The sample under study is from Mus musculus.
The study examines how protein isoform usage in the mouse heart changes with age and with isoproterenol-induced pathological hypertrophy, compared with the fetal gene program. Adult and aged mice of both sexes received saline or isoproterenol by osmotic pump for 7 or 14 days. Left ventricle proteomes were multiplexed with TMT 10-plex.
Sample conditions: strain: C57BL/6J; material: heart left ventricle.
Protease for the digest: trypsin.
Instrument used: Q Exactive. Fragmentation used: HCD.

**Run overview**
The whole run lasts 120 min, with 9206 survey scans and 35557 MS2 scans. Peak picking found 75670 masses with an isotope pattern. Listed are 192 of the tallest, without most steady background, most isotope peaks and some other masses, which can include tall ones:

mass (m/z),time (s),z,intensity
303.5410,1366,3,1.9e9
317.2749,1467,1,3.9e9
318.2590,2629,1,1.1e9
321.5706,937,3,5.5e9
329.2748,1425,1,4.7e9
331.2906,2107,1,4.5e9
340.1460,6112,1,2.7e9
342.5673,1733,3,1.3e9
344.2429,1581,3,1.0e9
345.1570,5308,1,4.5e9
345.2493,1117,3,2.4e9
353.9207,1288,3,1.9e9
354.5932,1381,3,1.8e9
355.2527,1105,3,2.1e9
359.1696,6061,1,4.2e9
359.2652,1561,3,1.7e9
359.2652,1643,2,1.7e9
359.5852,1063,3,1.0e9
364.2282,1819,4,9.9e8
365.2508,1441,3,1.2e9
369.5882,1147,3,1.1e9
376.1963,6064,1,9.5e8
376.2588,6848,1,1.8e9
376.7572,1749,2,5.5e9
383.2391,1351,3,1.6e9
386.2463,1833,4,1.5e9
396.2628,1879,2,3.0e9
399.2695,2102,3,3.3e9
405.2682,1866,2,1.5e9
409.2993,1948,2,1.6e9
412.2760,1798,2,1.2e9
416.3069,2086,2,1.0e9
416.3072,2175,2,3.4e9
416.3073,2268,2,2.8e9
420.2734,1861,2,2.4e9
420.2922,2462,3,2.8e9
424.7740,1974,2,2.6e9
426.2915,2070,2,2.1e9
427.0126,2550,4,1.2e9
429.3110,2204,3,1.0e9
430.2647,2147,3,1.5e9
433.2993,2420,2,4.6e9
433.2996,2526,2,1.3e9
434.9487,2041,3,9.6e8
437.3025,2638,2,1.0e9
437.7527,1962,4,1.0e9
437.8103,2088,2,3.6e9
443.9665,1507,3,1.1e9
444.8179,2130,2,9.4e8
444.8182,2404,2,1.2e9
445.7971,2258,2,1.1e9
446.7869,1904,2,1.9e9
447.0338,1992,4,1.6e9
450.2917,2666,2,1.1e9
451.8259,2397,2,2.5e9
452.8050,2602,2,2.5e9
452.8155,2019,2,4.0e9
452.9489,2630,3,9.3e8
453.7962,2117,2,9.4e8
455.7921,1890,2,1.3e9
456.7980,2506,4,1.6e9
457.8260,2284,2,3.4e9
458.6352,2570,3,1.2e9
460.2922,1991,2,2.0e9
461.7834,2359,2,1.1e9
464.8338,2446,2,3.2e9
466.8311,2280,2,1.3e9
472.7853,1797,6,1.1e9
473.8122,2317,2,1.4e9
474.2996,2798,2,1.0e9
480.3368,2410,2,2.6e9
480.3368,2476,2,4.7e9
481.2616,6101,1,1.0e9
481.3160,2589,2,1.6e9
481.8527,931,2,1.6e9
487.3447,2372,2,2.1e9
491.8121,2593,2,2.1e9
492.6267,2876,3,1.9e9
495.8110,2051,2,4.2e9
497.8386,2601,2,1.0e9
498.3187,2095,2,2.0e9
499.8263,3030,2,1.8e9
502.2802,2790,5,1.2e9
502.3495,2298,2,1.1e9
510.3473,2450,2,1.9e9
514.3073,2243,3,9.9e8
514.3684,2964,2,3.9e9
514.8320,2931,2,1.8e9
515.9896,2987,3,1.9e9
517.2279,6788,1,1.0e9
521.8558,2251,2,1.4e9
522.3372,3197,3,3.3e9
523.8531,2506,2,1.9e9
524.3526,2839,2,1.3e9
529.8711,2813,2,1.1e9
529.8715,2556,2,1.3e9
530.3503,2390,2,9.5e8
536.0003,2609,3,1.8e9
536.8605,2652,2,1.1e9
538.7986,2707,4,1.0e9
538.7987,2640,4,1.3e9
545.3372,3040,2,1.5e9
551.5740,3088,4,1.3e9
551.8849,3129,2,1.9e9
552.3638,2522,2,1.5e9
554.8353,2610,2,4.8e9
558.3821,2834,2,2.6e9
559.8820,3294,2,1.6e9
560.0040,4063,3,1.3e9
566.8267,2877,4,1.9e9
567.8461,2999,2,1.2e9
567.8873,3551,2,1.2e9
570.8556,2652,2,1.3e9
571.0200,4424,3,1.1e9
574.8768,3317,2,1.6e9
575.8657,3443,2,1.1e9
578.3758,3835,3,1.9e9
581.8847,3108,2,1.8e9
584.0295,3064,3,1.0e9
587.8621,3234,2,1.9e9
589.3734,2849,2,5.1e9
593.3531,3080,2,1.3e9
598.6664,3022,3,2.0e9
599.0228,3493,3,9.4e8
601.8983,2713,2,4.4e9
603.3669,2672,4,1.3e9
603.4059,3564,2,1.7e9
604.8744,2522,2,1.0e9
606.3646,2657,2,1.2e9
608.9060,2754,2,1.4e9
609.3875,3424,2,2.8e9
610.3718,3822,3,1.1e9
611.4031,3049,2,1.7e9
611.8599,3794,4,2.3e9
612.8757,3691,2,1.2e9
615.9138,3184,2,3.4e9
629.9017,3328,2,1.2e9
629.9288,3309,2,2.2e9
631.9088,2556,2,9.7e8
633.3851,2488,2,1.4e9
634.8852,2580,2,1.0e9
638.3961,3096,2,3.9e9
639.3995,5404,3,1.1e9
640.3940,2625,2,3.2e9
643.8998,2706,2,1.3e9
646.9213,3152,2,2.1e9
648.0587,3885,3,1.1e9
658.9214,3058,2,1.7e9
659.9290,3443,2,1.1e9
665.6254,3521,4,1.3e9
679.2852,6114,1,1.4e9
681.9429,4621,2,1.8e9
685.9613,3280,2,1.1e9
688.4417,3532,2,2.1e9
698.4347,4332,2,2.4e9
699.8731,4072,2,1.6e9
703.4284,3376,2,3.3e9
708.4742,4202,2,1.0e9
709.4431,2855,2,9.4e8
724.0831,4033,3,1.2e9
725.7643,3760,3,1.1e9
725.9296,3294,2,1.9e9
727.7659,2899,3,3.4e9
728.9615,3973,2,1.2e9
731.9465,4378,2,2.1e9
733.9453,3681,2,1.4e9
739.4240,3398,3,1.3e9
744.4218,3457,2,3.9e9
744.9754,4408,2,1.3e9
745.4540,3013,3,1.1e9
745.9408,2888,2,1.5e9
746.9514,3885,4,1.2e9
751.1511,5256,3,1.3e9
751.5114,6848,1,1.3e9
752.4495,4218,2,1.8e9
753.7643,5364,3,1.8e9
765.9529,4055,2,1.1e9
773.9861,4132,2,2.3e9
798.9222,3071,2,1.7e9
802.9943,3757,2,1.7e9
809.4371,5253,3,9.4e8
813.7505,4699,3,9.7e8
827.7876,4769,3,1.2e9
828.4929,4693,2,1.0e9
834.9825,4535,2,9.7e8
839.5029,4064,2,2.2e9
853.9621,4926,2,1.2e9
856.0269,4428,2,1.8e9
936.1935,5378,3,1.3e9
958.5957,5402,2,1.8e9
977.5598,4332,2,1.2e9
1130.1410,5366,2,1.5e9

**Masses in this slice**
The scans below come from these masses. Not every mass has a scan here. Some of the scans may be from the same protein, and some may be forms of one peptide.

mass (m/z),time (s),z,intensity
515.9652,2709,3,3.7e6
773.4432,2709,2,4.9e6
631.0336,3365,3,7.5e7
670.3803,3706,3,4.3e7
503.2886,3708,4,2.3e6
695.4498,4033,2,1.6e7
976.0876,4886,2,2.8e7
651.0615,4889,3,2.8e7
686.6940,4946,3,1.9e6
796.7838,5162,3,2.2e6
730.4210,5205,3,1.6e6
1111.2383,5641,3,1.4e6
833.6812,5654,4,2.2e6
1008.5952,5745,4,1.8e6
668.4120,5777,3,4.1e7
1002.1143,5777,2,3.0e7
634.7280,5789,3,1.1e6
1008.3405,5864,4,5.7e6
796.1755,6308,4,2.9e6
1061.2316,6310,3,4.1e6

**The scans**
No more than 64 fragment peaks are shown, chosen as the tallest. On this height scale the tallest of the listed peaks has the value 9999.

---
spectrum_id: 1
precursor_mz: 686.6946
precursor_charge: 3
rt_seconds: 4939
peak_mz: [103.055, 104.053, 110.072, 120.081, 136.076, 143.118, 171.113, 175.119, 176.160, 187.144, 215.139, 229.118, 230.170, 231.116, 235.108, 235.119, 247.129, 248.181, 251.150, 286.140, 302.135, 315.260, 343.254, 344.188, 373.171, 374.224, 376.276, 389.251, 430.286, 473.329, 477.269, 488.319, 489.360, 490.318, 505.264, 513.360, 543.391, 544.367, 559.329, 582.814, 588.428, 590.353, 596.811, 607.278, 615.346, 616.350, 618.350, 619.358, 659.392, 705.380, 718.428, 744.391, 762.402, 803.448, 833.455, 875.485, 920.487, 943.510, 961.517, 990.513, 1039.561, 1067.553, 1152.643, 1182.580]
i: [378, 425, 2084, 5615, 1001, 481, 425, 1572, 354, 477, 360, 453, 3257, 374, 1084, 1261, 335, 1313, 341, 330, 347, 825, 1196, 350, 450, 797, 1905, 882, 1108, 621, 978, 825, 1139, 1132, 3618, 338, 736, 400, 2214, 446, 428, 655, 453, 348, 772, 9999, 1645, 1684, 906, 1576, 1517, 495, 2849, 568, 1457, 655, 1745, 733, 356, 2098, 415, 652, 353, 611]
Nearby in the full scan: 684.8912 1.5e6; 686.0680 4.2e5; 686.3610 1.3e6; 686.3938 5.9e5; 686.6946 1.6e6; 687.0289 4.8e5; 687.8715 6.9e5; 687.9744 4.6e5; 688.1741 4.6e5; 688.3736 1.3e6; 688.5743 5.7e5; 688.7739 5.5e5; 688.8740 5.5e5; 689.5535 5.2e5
Best match: (+229.16)-SGMISGLDFSDVMVTIR picked at isotope +1
P(correct): 99%
Fragment assignments:
* 104.05 = imm(M)
* 120.08 = imm(F)
* 143.12 = internal-GL-28
* 171.11 = internal-GL
* 175.12 = y1
* 187.14 = internal-TI-28
* 215.14 = internal-TI
* 229.12 = internal-LD
* 230.17 = cleaved tag
* 231.12 = internal-VM
* 235.11 = internal-FS
* 286.14 = internal-GLD
* 302.14 = internal-SDV
* 373.17 = internal-SGLD
* 374.22 = b2
* 389.25 = y3
* 477.27 = a3
* 488.32 = y4
* 505.26 = b3
* 590.35 = a4
* 618.35 = b4
* 619.36 = y5
* 705.38 = b5
* 718.43 = y6
* 744.39 = b6-18
* 762.40 = b6
* 833.46 = y7
* 875.49 = b7
* 920.49 = y8
* 990.51 = b8
* 1067.55 = y9
* 1182.58 = y10

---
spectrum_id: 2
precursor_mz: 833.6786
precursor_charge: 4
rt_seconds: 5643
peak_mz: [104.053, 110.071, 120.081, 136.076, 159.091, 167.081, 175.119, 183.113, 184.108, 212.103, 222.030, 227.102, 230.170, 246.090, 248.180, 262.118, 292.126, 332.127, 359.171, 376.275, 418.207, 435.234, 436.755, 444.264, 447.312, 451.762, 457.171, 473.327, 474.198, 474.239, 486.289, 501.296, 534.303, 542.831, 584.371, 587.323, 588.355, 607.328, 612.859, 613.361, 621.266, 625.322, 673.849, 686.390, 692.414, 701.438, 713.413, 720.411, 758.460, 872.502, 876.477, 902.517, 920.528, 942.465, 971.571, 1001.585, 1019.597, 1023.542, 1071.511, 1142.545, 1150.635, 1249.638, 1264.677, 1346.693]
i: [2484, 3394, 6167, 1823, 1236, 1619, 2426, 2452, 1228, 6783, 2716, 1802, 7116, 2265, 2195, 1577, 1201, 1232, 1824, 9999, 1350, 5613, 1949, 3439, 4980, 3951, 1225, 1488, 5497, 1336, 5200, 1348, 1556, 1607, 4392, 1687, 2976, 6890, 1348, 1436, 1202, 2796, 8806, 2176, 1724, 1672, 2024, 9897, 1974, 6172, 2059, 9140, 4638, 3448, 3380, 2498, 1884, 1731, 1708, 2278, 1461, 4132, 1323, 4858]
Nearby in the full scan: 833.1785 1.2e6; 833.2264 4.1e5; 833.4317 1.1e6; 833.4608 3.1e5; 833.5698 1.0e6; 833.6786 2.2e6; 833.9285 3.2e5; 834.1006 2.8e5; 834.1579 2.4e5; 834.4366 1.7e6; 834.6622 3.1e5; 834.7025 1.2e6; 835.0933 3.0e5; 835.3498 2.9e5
Best match: (+229.16)-VDYILSVMNVPNFDFPPEFYEHAK(+229.16) picked at isotope +2
P(correct): 55%
Other contenders: (+229.16)-VDYILSVMNVPN(+0.98)FDFPPEFYEHAK(+229.16) picked at isotope +1 (confidence 40%)
The extra dalton could be deamidation or an isotope peak.
Fragment assignments (best match):
* 104.05 = imm(M)
* 110.07 = imm(H)
* 120.08 = imm(F)
* 136.08 = imm(Y)
* 184.11 = internal-PN-28
* 212.10 = internal-PN
* 227.10 = internal-PE
* 230.17 = cleaved tag
* 246.09 = internal-MN
* 262.12 = internal-NF
* 359.17 = internal-PNF
* 376.28 = y1
* 444.26 = b2
* 447.31 = y2
* 474.20 = internal-PNFD
* 584.37 = y3
* 607.33 = b3
* 621.27 = internal-PNFDF
* 625.32 = y8^2
* 673.85 = y9^2
* 692.41 = a4
* 713.41 = y4
* 720.41 = b4
* 876.48 = y5
* 902.52 = b6-18
* 920.53 = b6
* 1001.59 = b7-18
* 1019.60 = b7
* 1023.54 = y6
* 1150.64 = b8
* 1249.64 = y8
* 1264.68 = b9
* 1346.69 = y9

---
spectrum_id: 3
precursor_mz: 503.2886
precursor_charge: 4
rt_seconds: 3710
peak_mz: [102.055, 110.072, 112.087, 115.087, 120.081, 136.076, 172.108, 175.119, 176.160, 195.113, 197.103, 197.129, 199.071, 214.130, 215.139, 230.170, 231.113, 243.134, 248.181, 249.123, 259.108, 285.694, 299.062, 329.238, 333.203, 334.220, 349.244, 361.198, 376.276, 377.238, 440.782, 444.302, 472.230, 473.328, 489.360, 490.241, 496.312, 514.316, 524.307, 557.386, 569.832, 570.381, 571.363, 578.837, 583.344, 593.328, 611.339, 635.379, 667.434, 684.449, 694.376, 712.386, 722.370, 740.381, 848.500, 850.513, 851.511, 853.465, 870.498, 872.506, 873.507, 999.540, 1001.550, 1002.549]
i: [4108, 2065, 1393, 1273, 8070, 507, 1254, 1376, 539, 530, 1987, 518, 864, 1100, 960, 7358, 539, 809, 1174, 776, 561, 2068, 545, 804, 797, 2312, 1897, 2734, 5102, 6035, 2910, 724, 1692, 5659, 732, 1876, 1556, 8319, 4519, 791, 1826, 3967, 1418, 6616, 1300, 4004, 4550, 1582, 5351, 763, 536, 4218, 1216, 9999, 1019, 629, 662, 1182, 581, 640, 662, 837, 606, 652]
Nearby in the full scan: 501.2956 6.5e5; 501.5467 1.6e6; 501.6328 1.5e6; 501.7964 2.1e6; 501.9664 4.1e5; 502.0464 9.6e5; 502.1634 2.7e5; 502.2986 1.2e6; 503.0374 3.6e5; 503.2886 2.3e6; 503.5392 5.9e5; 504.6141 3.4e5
Best match: (+229.16)-FFSELEFGRPPPK(+229.16) picked at isotope +1
P(correct): 99%
Fragment assignments:
* 102.06 = imm(E)
* 112.09 = imm(R-17)
* 120.08 = imm(F)
* 195.11 = internal-PP
* 214.13 = internal-GR
* 215.14 = internal-EL-28
* 230.17 = cleaved tag
* 243.13 = internal-EL
* 285.69 = y3^2
* 334.22 = y4^2
* 349.24 = a1
* 361.20 = internal-FGR
* 376.28 = y1
* 377.24 = b1
* 440.78 = y6^2
* 473.33 = y2
* 490.24 = internal-EFGR
* 496.31 = a2
* 514.32 = y7^2
* 524.31 = b2
* 569.83 = y8-18^2
* 570.38 = y3
* 578.84 = y8^2
* 583.34 = a3
* 593.33 = b3-18
* 611.34 = b3
* 635.38 = y9^2
* 667.43 = y4
* 712.39 = a4
* 722.37 = b4-18
* 740.38 = b4
* 853.47 = b5

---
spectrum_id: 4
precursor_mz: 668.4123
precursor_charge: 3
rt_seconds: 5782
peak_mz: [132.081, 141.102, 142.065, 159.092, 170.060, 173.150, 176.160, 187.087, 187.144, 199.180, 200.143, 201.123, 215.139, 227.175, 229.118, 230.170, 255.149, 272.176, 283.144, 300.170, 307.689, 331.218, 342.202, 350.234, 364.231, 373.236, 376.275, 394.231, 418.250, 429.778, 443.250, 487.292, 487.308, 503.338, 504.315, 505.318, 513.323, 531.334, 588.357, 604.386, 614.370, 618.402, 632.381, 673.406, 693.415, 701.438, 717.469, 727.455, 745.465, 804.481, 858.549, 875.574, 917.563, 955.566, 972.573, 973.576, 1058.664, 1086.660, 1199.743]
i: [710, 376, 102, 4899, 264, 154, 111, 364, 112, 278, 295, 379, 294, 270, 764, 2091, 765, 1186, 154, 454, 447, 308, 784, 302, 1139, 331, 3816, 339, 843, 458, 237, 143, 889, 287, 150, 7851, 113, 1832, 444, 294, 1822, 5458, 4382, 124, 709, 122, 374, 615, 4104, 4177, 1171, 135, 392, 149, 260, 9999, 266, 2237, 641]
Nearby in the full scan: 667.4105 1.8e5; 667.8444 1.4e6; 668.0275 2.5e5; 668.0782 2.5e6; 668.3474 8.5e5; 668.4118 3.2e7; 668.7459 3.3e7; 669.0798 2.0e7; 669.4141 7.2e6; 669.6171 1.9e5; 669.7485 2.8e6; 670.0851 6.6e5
Best match: (+229.16)-TSLTLLDLIWLEK(+229.16)
P(correct): 99%
Fragment assignments:
* 159.09 = imm(W)
* 187.14 = internal-LT-28
* 199.18 = internal-LL-28
* 201.12 = internal-SL
* 215.14 = internal-LT
* 227.18 = internal-LL
* 229.12 = internal-LD
* 230.17 = cleaved tag
* 272.18 = internal-IW-28
* 300.17 = internal-IW
* 331.22 = b1
* 342.20 = internal-LLD
* 376.28 = y1
* 394.23 = y4-17^2
* 418.25 = b2
* 443.25 = internal-TLLD
* 487.31 = y2-18
* 503.34 = a3
* 505.32 = y2
* 513.32 = b3-18
* 531.33 = b3
* 604.39 = a4
* 614.37 = b4-18
* 618.40 = y3
* 632.38 = b4
* 717.47 = a5
* 727.46 = b5-18
* 745.47 = b5
* 804.48 = y4
* 858.55 = b6
* 917.56 = y5
* 955.57 = b7-18
* 973.58 = b7
* 1058.66 = a8
* 1086.66 = b8
* 1199.74 = b9

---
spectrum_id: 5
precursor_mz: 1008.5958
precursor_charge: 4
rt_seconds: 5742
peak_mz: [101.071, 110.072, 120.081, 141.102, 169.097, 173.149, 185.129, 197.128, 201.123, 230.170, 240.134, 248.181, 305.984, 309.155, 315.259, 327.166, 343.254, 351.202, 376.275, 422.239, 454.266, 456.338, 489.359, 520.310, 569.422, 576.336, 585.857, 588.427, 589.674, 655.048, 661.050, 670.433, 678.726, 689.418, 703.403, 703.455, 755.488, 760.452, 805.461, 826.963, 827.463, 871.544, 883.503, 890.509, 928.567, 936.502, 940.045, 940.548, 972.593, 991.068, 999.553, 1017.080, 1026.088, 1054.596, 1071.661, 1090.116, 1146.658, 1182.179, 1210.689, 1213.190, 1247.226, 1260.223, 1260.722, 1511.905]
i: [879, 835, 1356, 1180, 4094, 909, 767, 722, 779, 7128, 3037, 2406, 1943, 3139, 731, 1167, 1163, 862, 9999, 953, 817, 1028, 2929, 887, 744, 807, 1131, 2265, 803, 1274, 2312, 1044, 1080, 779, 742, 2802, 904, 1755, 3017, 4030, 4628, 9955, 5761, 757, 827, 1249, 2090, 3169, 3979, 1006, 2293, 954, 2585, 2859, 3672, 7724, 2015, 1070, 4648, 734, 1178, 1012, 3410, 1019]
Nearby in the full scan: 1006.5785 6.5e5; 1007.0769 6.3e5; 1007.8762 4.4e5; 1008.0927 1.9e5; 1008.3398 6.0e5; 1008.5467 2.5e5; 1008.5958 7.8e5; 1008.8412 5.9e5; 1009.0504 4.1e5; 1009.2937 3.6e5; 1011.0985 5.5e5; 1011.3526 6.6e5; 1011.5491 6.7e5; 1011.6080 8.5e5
Best match: (+229.16)-LLLADEN(+0.98)GRVGGINLLTAGALAGVPAASLVTPADVIK(+229.16) picked at isotope +2
P(correct): 90%
Fragment assignments:
* 141.10 = internal-PA-28
* 169.10 = internal-PA
* 185.13 = internal-LA
* 197.13 = internal-VP
* 201.12 = internal-SL
* 230.17 = cleaved tag
* 240.13 = internal-PAA
* 315.26 = a1
* 327.17 = internal-PAAS
* 343.25 = b1
* 376.28 = y1
* 456.34 = b2
* 489.36 = y2
* 569.42 = b3
* 588.43 = y3
* 703.46 = y4
* 755.49 = b5
* 826.96 = b14^2
* 827.46 = b14^2+i
* 871.54 = y6
* 883.50 = b15^2
* 940.05 = b16^2
* 940.55 = b16^2+i
* 972.59 = y7
* 999.55 = b7
* 1017.08 = b18-18^2
* 1026.09 = b18^2
* 1054.60 = b19^2
* 1071.66 = y8
* 1090.12 = b20^2
* 1146.66 = b21^2
* 1182.18 = b22^2
* 1210.69 = b23^2
* 1260.22 = b24^2
* 1260.72 = b24^2+i

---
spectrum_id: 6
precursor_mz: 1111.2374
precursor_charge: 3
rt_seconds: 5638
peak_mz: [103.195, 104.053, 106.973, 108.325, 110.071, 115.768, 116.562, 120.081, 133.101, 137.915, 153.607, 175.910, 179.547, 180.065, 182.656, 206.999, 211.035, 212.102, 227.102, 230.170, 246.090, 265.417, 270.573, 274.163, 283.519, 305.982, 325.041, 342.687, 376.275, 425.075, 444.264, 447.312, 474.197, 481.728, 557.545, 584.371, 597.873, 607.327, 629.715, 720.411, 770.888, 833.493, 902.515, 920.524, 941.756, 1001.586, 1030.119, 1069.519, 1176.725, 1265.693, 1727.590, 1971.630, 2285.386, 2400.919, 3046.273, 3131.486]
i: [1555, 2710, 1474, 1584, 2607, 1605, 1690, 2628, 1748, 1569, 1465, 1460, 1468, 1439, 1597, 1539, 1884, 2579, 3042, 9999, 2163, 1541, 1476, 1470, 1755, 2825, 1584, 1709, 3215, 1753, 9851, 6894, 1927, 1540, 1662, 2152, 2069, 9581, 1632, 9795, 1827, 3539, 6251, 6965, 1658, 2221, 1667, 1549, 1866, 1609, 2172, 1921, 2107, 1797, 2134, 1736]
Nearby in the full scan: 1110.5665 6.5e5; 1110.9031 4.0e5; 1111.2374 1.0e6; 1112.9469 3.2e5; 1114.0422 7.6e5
Best match: (+229.16)-VDYILSVMNVPNFDFPPEFYEHAK(+229.16) picked at isotope +2
P(correct): 65%
Other contenders: (+229.16)-VDYILSVMNVPN(+0.98)FDFPPEFYEHAK(+229.16) picked at isotope +1 (confidence 10%); (+229.16)-VDYILSVMN(+0.98)VPNFDFPPEFYEHAK(+229.16) picked at isotope +1 (confidence 10%)
The extra dalton could be deamidation or an isotope peak.
Fragment assignments (best match):
* 104.05 = imm(M)
* 110.07 = imm(H)
* 120.08 = imm(F)
* 212.10 = internal-PN
* 227.10 = internal-PE
* 230.17 = cleaved tag
* 246.09 = internal-MN
* 376.28 = y1
* 444.26 = b2
* 447.31 = y2
* 474.20 = internal-PNFD
* 584.37 = y3
* 607.33 = b3
* 720.41 = b4
* 833.49 = b5
* 902.52 = b6-18
* 920.52 = b6
* 1001.59 = b7-18

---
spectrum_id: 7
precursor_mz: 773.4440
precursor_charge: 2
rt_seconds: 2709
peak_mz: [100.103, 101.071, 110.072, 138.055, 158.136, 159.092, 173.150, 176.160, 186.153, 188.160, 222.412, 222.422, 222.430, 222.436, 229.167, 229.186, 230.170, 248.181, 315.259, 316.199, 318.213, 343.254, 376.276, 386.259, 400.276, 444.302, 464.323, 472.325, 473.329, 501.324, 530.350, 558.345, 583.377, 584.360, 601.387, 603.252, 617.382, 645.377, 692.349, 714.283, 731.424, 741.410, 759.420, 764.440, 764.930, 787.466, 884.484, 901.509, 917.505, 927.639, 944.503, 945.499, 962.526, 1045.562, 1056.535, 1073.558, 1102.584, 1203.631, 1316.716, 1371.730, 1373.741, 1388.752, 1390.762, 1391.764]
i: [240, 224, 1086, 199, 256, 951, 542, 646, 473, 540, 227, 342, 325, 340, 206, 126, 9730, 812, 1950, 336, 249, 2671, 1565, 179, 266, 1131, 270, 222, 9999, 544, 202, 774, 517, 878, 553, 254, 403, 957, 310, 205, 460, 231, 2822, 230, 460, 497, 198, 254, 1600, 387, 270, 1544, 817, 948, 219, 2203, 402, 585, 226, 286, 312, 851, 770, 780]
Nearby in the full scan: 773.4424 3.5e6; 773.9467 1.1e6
Best match: (+229.16)-LTGGSNWQPK(+229.16)
P(correct): 99%
Fragment assignments:
* 101.07 = imm(Q)
* 159.09 = imm(W)
* 230.17 = cleaved tag
* 315.26 = a1
* 343.25 = b1
* 376.28 = y1
* 444.30 = b2
* 473.33 = y2
* 501.32 = b3
* 530.35 = a4
* 558.35 = b4
* 583.38 = y3-18
* 584.36 = y3-17
* 601.39 = y3
* 617.38 = a5
* 645.38 = b5
* 731.42 = a6
* 741.41 = b6-18
* 759.42 = b6
* 764.44 = p-18^2
* 764.93 = p-17^2
* 787.47 = y4
* 884.48 = y5-17
* 901.51 = y5
* 917.51 = a7
* 945.50 = b7
* 1045.56 = y7
* 1056.54 = b8-17
* 1073.56 = b8
* 1102.58 = y8
* 1203.63 = y9

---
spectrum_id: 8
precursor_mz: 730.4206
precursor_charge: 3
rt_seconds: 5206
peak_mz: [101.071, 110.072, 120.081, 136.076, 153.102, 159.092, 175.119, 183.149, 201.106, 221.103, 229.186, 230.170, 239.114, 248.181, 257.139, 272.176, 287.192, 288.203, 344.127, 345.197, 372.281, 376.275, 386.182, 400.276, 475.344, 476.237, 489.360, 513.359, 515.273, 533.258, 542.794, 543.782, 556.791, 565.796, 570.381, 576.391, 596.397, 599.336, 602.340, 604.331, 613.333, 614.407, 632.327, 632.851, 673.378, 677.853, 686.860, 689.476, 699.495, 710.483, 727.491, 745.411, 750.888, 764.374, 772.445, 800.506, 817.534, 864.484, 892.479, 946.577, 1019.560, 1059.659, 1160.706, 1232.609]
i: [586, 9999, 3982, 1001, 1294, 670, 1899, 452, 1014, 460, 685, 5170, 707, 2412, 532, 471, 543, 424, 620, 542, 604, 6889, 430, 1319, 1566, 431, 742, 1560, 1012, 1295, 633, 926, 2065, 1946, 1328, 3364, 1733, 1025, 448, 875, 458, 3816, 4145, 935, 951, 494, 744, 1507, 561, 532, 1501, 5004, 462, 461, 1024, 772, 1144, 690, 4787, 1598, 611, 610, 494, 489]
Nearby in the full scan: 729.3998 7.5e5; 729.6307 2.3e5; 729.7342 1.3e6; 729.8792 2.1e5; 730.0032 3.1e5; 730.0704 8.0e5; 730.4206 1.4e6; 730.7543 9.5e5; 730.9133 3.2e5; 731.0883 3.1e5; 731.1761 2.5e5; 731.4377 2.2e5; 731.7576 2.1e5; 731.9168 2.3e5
Best match: (+229.16)-DMGVIFHTIEQLTVK(+229.16)
P(correct): 99%
Fragment assignments:
* 101.07 = imm(Q)
* 110.07 = imm(H)
* 120.08 = imm(F)
* 221.10 = internal-HT-18
* 230.17 = cleaved tag
* 239.11 = internal-HT
* 345.20 = b1
* 376.28 = y1
* 386.18 = internal-FHT
* 475.34 = y2
* 476.24 = b2
* 515.27 = b7^2
* 533.26 = b3
* 556.79 = b8-18^2
* 565.80 = b8^2
* 576.39 = y3
* 604.33 = a4
* 613.33 = b9-18^2
* 632.33 = b4
* 677.85 = b10-18^2
* 686.86 = b10^2
* 689.48 = y4
* 745.41 = b5
* 750.89 = b11^2
* 800.51 = y5-17
* 817.53 = y5
* 864.48 = a6
* 892.48 = b6
* 946.58 = y6
* 1059.66 = y7
* 1160.71 = y8

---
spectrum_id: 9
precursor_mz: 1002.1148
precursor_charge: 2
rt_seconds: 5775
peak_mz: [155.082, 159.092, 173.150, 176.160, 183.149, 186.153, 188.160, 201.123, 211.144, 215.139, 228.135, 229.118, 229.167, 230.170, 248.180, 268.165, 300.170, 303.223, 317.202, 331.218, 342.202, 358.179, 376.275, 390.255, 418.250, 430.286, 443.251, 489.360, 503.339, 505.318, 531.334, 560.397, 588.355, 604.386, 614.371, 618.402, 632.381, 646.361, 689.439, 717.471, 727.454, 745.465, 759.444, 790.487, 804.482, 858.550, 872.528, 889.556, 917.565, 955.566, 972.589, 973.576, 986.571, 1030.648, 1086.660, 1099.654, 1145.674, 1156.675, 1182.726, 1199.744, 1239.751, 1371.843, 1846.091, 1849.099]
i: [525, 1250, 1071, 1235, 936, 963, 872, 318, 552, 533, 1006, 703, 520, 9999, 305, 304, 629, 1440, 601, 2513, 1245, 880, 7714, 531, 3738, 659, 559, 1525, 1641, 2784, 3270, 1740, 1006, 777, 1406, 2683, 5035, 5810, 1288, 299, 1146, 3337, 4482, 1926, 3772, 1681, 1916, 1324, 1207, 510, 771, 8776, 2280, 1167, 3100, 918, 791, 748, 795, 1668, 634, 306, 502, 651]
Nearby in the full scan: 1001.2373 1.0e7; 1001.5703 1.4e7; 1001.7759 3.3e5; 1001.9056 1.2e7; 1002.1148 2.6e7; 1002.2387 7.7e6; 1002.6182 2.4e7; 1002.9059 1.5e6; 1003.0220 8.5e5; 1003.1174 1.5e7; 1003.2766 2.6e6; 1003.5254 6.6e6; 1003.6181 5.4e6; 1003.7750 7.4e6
The same neutral mass as scan 4, in a different charge state and at about the same time. Shared peaks include scan 4's b7, b8, b9, y1, y2, y3, y4 and y5.
Best match: (+229.16)-TSLTLLDLIWLEK(+229.16)
P(correct): 99%
Fragment assignments:
* 159.09 = imm(W)
* 201.12 = internal-SL
* 215.14 = internal-LT
* 229.12 = internal-LD
* 230.17 = cleaved tag
* 300.17 = internal-IW
* 303.22 = a1
* 331.22 = b1
* 342.20 = internal-LLD
* 376.28 = y1
* 390.26 = a2
* 418.25 = b2
* 443.25 = internal-TLLD
* 503.34 = a3
* 505.32 = y2
* 531.33 = b3
* 604.39 = a4
* 614.37 = b4-18
* 618.40 = y3
* 632.38 = b4
* 717.47 = a5
* 727.45 = b5-18
* 745.47 = b5
* 804.48 = y4
* 858.55 = b6
* 917.57 = y5
* 955.57 = b7-18
* 973.58 = b7
* 1030.65 = y6
* 1086.66 = b8
* 1145.67 = y7
* 1199.74 = b9
* 1371.84 = y9

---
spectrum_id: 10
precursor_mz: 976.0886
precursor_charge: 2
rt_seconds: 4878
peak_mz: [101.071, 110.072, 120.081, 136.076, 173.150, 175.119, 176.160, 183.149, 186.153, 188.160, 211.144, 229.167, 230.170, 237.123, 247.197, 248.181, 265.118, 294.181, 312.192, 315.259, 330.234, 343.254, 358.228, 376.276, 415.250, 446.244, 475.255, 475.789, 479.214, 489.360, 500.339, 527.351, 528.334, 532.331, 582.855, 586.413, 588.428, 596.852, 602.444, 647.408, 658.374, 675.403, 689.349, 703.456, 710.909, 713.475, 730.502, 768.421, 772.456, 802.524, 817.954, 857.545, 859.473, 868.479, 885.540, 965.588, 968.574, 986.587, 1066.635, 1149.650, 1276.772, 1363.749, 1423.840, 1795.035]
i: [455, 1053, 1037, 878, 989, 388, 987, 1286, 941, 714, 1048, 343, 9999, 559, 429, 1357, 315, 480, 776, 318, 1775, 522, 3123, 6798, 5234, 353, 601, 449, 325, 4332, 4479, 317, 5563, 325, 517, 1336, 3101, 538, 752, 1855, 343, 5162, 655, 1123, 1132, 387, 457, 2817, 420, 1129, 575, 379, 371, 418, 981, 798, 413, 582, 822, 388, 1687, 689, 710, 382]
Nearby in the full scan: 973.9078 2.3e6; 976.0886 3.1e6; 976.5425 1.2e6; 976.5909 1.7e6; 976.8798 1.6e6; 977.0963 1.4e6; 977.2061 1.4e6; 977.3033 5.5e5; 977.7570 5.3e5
Best match: (+229.16)-QGIFPITYVDVLK(+229.16)
P(correct): 99%
Fragment assignments:
* 101.07 = imm(Q)
* 120.08 = imm(F)
* 136.08 = imm(Y)
* 183.15 = internal-PI-28
* 211.14 = internal-PI
* 230.17 = cleaved tag
* 237.12 = internal-TY-28
* 265.12 = internal-TY
* 294.18 = internal-PIT-18
* 312.19 = internal-PIT
* 330.23 = a1
* 358.23 = b1
* 376.28 = y1
* 415.25 = b2
* 475.26 = internal-PITY
* 479.21 = internal-TYVD
* 489.36 = y2
* 500.34 = a3
* 528.33 = b3
* 588.43 = y3
* 647.41 = a4
* 658.37 = b4-17
* 675.40 = b4
* 689.35 = internal-PITYVD
* 703.46 = y4
* 772.46 = b5
* 802.52 = y5
* 857.55 = a6
* 885.54 = b6
* 965.59 = y6
* 968.57 = b7-18
* 986.59 = b7
* 1066.64 = y7
* 1149.65 = b8
* 1276.77 = y9
* 1363.75 = b10
* 1423.84 = y10

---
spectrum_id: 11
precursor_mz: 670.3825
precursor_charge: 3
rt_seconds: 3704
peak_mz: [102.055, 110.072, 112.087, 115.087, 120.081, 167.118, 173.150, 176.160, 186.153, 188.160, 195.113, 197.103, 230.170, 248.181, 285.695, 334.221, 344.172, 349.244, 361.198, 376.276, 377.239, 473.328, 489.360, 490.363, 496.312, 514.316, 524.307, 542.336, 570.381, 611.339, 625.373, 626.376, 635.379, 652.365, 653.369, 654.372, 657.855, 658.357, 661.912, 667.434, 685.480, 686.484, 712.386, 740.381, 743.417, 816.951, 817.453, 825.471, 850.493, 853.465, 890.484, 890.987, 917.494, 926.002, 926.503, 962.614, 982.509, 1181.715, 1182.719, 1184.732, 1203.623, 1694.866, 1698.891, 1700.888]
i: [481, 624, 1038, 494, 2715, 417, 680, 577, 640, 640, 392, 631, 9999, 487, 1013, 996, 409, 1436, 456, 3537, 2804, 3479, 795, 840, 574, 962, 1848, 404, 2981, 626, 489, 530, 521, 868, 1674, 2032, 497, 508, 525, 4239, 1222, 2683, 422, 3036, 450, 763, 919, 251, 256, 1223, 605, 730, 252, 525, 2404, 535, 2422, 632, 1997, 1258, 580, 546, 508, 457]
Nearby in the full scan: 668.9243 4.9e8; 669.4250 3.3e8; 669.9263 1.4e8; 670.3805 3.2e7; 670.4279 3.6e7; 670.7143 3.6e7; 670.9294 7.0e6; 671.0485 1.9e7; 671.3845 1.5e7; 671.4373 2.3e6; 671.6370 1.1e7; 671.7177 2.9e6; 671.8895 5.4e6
Best match: (+229.16)-FFSELEFGRPPPK(+229.16)
P(correct): 99%
Fragment assignments:
* 102.06 = imm(E)
* 112.09 = imm(R-17)
* 120.08 = imm(F)
* 167.12 = internal-PP-28
* 195.11 = internal-PP
* 230.17 = cleaved tag
* 285.70 = y3^2
* 334.22 = y4^2
* 349.24 = a1
* 361.20 = internal-FGR
* 376.28 = y1
* 377.24 = b1
* 473.33 = y2
* 496.31 = a2
* 514.32 = y7^2
* 524.31 = b2
* 570.38 = y3
* 611.34 = b3
* 626.38 = y9-18^2
* 635.38 = y9^2
* 667.43 = y4
* 712.39 = a4
* 740.38 = b4
* 743.42 = y11^2
* 816.95 = y12^2
* 817.45 = y12^2+i
* 825.47 = a5
* 853.47 = b5
* 982.51 = b6

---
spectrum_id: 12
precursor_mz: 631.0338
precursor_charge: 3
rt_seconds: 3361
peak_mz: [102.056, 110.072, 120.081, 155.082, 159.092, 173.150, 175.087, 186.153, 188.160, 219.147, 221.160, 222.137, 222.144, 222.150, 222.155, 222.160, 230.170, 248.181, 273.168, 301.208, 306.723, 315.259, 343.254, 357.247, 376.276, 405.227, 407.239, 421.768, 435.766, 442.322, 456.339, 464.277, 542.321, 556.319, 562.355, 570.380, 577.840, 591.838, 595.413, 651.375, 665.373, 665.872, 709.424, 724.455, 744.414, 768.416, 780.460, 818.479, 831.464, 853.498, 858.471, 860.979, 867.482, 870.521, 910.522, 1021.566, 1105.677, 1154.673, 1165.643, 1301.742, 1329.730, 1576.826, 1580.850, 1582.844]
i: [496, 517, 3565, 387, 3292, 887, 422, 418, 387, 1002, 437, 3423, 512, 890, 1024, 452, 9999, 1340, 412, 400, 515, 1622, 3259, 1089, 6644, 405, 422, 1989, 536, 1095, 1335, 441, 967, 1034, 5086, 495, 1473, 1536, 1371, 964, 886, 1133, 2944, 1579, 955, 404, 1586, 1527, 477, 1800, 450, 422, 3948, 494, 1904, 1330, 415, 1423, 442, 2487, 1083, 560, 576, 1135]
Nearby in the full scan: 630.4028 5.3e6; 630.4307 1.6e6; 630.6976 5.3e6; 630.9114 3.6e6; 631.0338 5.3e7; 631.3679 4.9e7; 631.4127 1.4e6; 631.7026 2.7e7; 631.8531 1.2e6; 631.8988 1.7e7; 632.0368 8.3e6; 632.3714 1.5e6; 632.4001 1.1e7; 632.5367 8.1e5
Best match: (+229.16)-ILREEGPSAFWK(+229.16)
P(correct): 99%
Fragment assignments:
* 102.06 = imm(E)
* 120.08 = imm(F)
* 155.08 = internal-GP
* 159.09 = imm(W)
* 230.17 = cleaved tag
* 273.17 = y2-17^2
* 306.72 = b3^2
* 315.26 = a1
* 343.25 = b1
* 376.28 = y1
* 435.77 = b5^2
* 456.34 = b2
* 464.28 = b6^2
* 556.32 = b8^2
* 562.36 = y2
* 591.84 = b9^2
* 595.41 = b3-17
* 665.37 = b10^2
* 665.87 = b10^2+i
* 709.42 = y3
* 724.46 = b4-17
* 780.46 = y4
* 853.50 = b5-17
* 870.52 = b5
* 910.52 = b6-17
* 1021.57 = y7
* 1165.64 = b9-17
* 1301.74 = a10
* 1329.73 = b10

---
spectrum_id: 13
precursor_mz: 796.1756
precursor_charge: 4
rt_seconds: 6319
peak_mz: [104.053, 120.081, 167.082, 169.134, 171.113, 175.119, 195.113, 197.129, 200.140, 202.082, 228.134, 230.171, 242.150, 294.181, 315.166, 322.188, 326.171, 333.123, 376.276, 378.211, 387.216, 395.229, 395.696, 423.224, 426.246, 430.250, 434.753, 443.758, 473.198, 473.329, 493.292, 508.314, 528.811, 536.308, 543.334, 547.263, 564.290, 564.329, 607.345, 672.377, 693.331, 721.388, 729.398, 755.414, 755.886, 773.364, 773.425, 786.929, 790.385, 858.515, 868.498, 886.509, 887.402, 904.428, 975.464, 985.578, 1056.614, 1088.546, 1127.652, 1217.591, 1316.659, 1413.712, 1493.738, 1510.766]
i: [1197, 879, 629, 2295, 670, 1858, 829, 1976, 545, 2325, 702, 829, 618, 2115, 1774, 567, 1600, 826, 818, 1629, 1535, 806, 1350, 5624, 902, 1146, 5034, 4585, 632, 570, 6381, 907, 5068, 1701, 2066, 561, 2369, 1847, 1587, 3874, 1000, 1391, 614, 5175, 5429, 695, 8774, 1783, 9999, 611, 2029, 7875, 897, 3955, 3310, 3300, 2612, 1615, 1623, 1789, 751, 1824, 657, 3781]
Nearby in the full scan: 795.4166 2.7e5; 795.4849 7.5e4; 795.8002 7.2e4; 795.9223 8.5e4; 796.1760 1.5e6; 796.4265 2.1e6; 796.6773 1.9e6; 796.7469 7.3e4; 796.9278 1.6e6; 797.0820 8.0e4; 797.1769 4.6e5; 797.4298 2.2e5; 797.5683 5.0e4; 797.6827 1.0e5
Best match: (+229.16)-EAIETIVAAMSNLVPPVELANPENQFR
P(correct): 99%
Fragment assignments:
* 104.05 = imm(M)
* 120.08 = imm(F)
* 169.13 = internal-VP-28
* 171.11 = internal-VA
* 175.12 = y1
* 195.11 = internal-PP
* 197.13 = internal-VP
* 200.14 = internal-NL-28
* 202.08 = internal-SN
* 228.13 = internal-NL
* 230.17 = cleaved tag
* 242.15 = internal-VAA
* 294.18 = internal-VPP
* 315.17 = internal-SNL
* 322.19 = y2
* 326.17 = internal-PVE
* 333.12 = internal-MSN
* 395.70 = y6^2
* 423.22 = internal-PPVE
* 430.25 = b2
* 536.31 = internal-PPVEL
* 543.33 = b3
* 547.26 = y4-17
* 564.29 = y4
* 607.35 = internal-PPVELA
* 672.38 = b4
* 693.33 = y5
* 755.41 = b5-18
* 755.89 = y13^2
* 773.36 = y6-17
* 773.43 = b5
* 790.39 = y6
* 858.52 = a6
* 868.50 = b6-18
* 886.51 = b6
* 887.40 = y7-17
* 904.43 = y7
* 975.46 = y8
* 985.58 = b7
* 1056.61 = b8
* 1088.55 = y9
* 1127.65 = b9
* 1217.59 = y10
* 1316.66 = y11
* 1413.71 = y12
* 1493.74 = y13-17
* 1510.77 = y13

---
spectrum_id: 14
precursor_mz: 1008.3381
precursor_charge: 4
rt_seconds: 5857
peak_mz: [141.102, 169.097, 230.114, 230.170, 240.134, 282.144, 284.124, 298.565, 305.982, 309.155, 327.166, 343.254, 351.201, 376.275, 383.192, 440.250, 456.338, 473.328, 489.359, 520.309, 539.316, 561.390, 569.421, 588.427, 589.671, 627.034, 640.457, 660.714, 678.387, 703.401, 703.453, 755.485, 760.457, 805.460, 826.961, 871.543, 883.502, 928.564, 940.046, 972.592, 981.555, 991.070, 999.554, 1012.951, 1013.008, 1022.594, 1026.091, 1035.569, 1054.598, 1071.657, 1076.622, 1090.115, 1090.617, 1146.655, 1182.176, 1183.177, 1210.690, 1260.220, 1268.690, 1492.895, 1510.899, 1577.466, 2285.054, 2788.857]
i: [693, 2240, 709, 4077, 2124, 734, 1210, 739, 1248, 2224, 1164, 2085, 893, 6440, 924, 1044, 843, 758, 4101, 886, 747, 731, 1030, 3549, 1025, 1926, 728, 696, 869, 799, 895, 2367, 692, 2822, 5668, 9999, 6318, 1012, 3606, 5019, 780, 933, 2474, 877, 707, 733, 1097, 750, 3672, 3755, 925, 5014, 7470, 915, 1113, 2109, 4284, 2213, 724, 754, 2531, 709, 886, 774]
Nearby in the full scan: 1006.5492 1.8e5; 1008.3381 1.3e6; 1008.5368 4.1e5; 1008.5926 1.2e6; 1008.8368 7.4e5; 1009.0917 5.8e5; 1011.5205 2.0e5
Best match: (+229.16)-LLLADEN(+0.98)GRVGGINLLTAGALAGVPAASLVTPADVIK(+229.16) picked at isotope +1
P(correct): 90%
Fragment assignments:
* 141.10 = internal-PA-28
* 169.10 = internal-PA
* 230.11 = internal-TAG
* 230.17 = cleaved tag
* 240.13 = internal-PAA
* 284.12 = internal-PAD
* 327.17 = internal-PAAS
* 343.25 = b1
* 376.28 = y1
* 383.19 = internal-PADV
* 440.25 = internal-PAASL
* 456.34 = b2
* 489.36 = y2
* 539.32 = internal-PAASLV
* 569.42 = b3
* 588.43 = y3
* 640.46 = b4
* 703.45 = y4
* 755.49 = b5
* 826.96 = b14^2
* 871.54 = y6
* 883.50 = b15^2
* 940.05 = b16^2
* 972.59 = y7
* 999.55 = b7
* 1026.09 = b18^2
* 1054.60 = b19^2
* 1071.66 = y8
* 1090.12 = b20^2
* 1090.62 = b20^2+i
* 1146.66 = b21^2
* 1182.18 = b22^2
* 1210.69 = b23^2
* 1260.22 = b24^2
* 1492.90 = y13-18
* 1510.90 = y13

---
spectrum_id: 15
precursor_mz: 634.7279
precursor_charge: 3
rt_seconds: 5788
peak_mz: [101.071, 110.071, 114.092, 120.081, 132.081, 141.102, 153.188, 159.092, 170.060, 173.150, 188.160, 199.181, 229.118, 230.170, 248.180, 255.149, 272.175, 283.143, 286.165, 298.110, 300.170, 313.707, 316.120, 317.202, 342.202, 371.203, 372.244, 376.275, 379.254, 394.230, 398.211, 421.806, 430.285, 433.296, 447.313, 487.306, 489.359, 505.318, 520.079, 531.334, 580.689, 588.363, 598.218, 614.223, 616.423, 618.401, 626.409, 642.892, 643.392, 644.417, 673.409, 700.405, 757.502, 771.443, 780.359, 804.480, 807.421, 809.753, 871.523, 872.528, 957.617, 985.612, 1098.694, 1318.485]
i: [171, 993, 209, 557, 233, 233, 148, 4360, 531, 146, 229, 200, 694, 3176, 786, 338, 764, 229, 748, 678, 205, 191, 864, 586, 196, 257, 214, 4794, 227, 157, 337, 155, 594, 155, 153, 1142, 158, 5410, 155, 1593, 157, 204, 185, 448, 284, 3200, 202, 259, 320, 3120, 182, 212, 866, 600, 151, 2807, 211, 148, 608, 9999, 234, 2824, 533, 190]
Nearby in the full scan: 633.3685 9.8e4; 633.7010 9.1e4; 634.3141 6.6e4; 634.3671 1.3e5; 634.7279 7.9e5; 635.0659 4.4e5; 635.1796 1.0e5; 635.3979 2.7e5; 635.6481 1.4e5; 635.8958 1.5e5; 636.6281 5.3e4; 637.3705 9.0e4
Relative to scan 9, this peptide measures about 101.05 Da lighter. Recurring here: that scan's y1, y2, y3 and y4. Moved by the same mass: scan 9's b2 to 317.20 (b1 here), b3 to 430.29 (b2 here), b4 to 531.33 (b3 here), b5 to 644.42 (b4 here), b6 to 757.50 (b5 here).
Best match: (+229.16)-SLTLLDLIWLEK(+229.16)
P(correct): 99%
Fragment assignments:
* 159.09 = imm(W)
* 229.12 = internal-LD
* 230.17 = cleaved tag
* 272.18 = internal-IW-28
* 300.17 = internal-IW
* 317.20 = b1
* 342.20 = internal-LLD
* 376.28 = y1
* 394.23 = y4-17^2
* 430.29 = b2
* 487.31 = y2-18
* 505.32 = y2
* 531.33 = b3
* 616.42 = a4
* 618.40 = y3
* 626.41 = b4-18
* 644.42 = b4
* 757.50 = b5
* 804.48 = y4
* 872.53 = b6
* 957.62 = a7
* 985.61 = b7
* 1098.69 = b8

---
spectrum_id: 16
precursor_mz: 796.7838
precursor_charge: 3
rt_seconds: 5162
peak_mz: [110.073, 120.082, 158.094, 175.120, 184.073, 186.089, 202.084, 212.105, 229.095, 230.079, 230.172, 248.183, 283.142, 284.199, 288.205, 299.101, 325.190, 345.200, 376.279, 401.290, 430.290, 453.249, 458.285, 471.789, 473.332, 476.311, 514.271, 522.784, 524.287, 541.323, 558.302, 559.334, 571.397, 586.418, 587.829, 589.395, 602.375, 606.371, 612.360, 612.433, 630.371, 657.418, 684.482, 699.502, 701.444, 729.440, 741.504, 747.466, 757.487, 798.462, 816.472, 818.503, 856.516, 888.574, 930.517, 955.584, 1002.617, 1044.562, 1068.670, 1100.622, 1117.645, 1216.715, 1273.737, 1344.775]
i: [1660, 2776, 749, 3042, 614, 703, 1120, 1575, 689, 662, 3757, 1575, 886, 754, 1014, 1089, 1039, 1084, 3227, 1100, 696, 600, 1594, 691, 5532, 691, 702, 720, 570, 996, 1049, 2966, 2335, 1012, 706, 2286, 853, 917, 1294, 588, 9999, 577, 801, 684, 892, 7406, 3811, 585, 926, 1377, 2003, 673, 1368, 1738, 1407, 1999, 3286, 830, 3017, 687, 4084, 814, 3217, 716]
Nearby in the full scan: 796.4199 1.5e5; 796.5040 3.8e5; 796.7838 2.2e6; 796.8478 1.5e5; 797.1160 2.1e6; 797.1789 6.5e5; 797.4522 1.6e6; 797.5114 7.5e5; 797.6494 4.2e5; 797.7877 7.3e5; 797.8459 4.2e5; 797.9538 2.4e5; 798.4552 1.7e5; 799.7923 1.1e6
Best match: no reliable match

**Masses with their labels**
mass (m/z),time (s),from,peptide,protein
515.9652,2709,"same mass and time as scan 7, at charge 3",(+229.16)-LTGGSNWQPK(+229.16),Picalm
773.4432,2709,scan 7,(+229.16)-LTGGSNWQPK(+229.16),Picalm
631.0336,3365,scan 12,(+229.16)-ILREEGPSAFWK(+229.16),Slc25a12
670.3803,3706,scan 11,(+229.16)-FFSELEFGRPPPK(+229.16),Sorbs1
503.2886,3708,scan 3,(+229.16)-FFSELEFGRPPPK(+229.16) picked at isotope +1,Sorbs1
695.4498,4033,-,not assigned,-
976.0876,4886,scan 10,(+229.16)-QGIFPITYVDVLK(+229.16),Sorbs1
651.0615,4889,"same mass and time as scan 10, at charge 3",(+229.16)-QGIFPITYVDVLK(+229.16),Sorbs1
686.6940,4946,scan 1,(+229.16)-SGMISGLDFSDVMVTIR picked at isotope +1,Slc25a12
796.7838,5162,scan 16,not assigned,-
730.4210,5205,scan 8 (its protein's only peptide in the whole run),(+229.16)-DMGVIFHTIEQLTVK(+229.16),Arhgef11 (rests on one peptide)
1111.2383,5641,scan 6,(+229.16)-VDYILSVMNVPNFDFPPEFYEHAK(+229.16) picked at isotope +2 (uncertain),Gnas
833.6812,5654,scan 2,(+229.16)-VDYILSVMNVPNFDFPPEFYEHAK(+229.16) picked at isotope +2 (uncertain),Gnas
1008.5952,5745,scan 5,(+229.16)-LLLADEN(+0.98)GRVGGINLLTAGALAGVPAASLVTPADVIK(+229.16) picked at isotope +2,Slc25a12
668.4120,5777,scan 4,(+229.16)-TSLTLLDLIWLEK(+229.16),Mtnd5
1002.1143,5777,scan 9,(+229.16)-TSLTLLDLIWLEK(+229.16),Mtnd5
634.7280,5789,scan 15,(+229.16)-SLTLLDLIWLEK(+229.16),Mtnd5
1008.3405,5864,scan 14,(+229.16)-LLLADEN(+0.98)GRVGGINLLTAGALAGVPAASLVTPADVIK(+229.16) picked at isotope +1,Slc25a12
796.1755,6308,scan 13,(+229.16)-EAIETIVAAMSNLVPPVELANPENQFR,Gnas
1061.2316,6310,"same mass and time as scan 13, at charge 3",(+229.16)-EAIETIVAAMSNLVPPVELANPENQFR,Gnas

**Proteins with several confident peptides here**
- Scans 1, 5, 12 and 14: 3 peptides of Electrogenic aspartate/glutamate antiporter SLC25A12, mitochondrial (Slc25a12, Q8BH59). These scans cover residues 174-190, 507-543 and 567-578 of its 677 residues.
- Scans 2, 6 and 13: 2 peptides of Guanine nucleotide-binding protein G(s) subunit alpha isoforms XLas (Gnas, Q6R0H7). These scans cover residues 840-890 of its 1133 residues.
- Scans 3, 10 and 11: 2 peptides of Sorbin and SH3 domain containing 1 (Sorbs1, A0A5F8MPJ2). These scans cover residues 530-542 and 819-831 of its 1189 residues.
- Scans 4, 9 and 15: 2 peptides of NADH-ubiquinone oxidoreductase chain 5 (Mtnd5, P03921). These scans cover residues 548-560 of its 607 residues.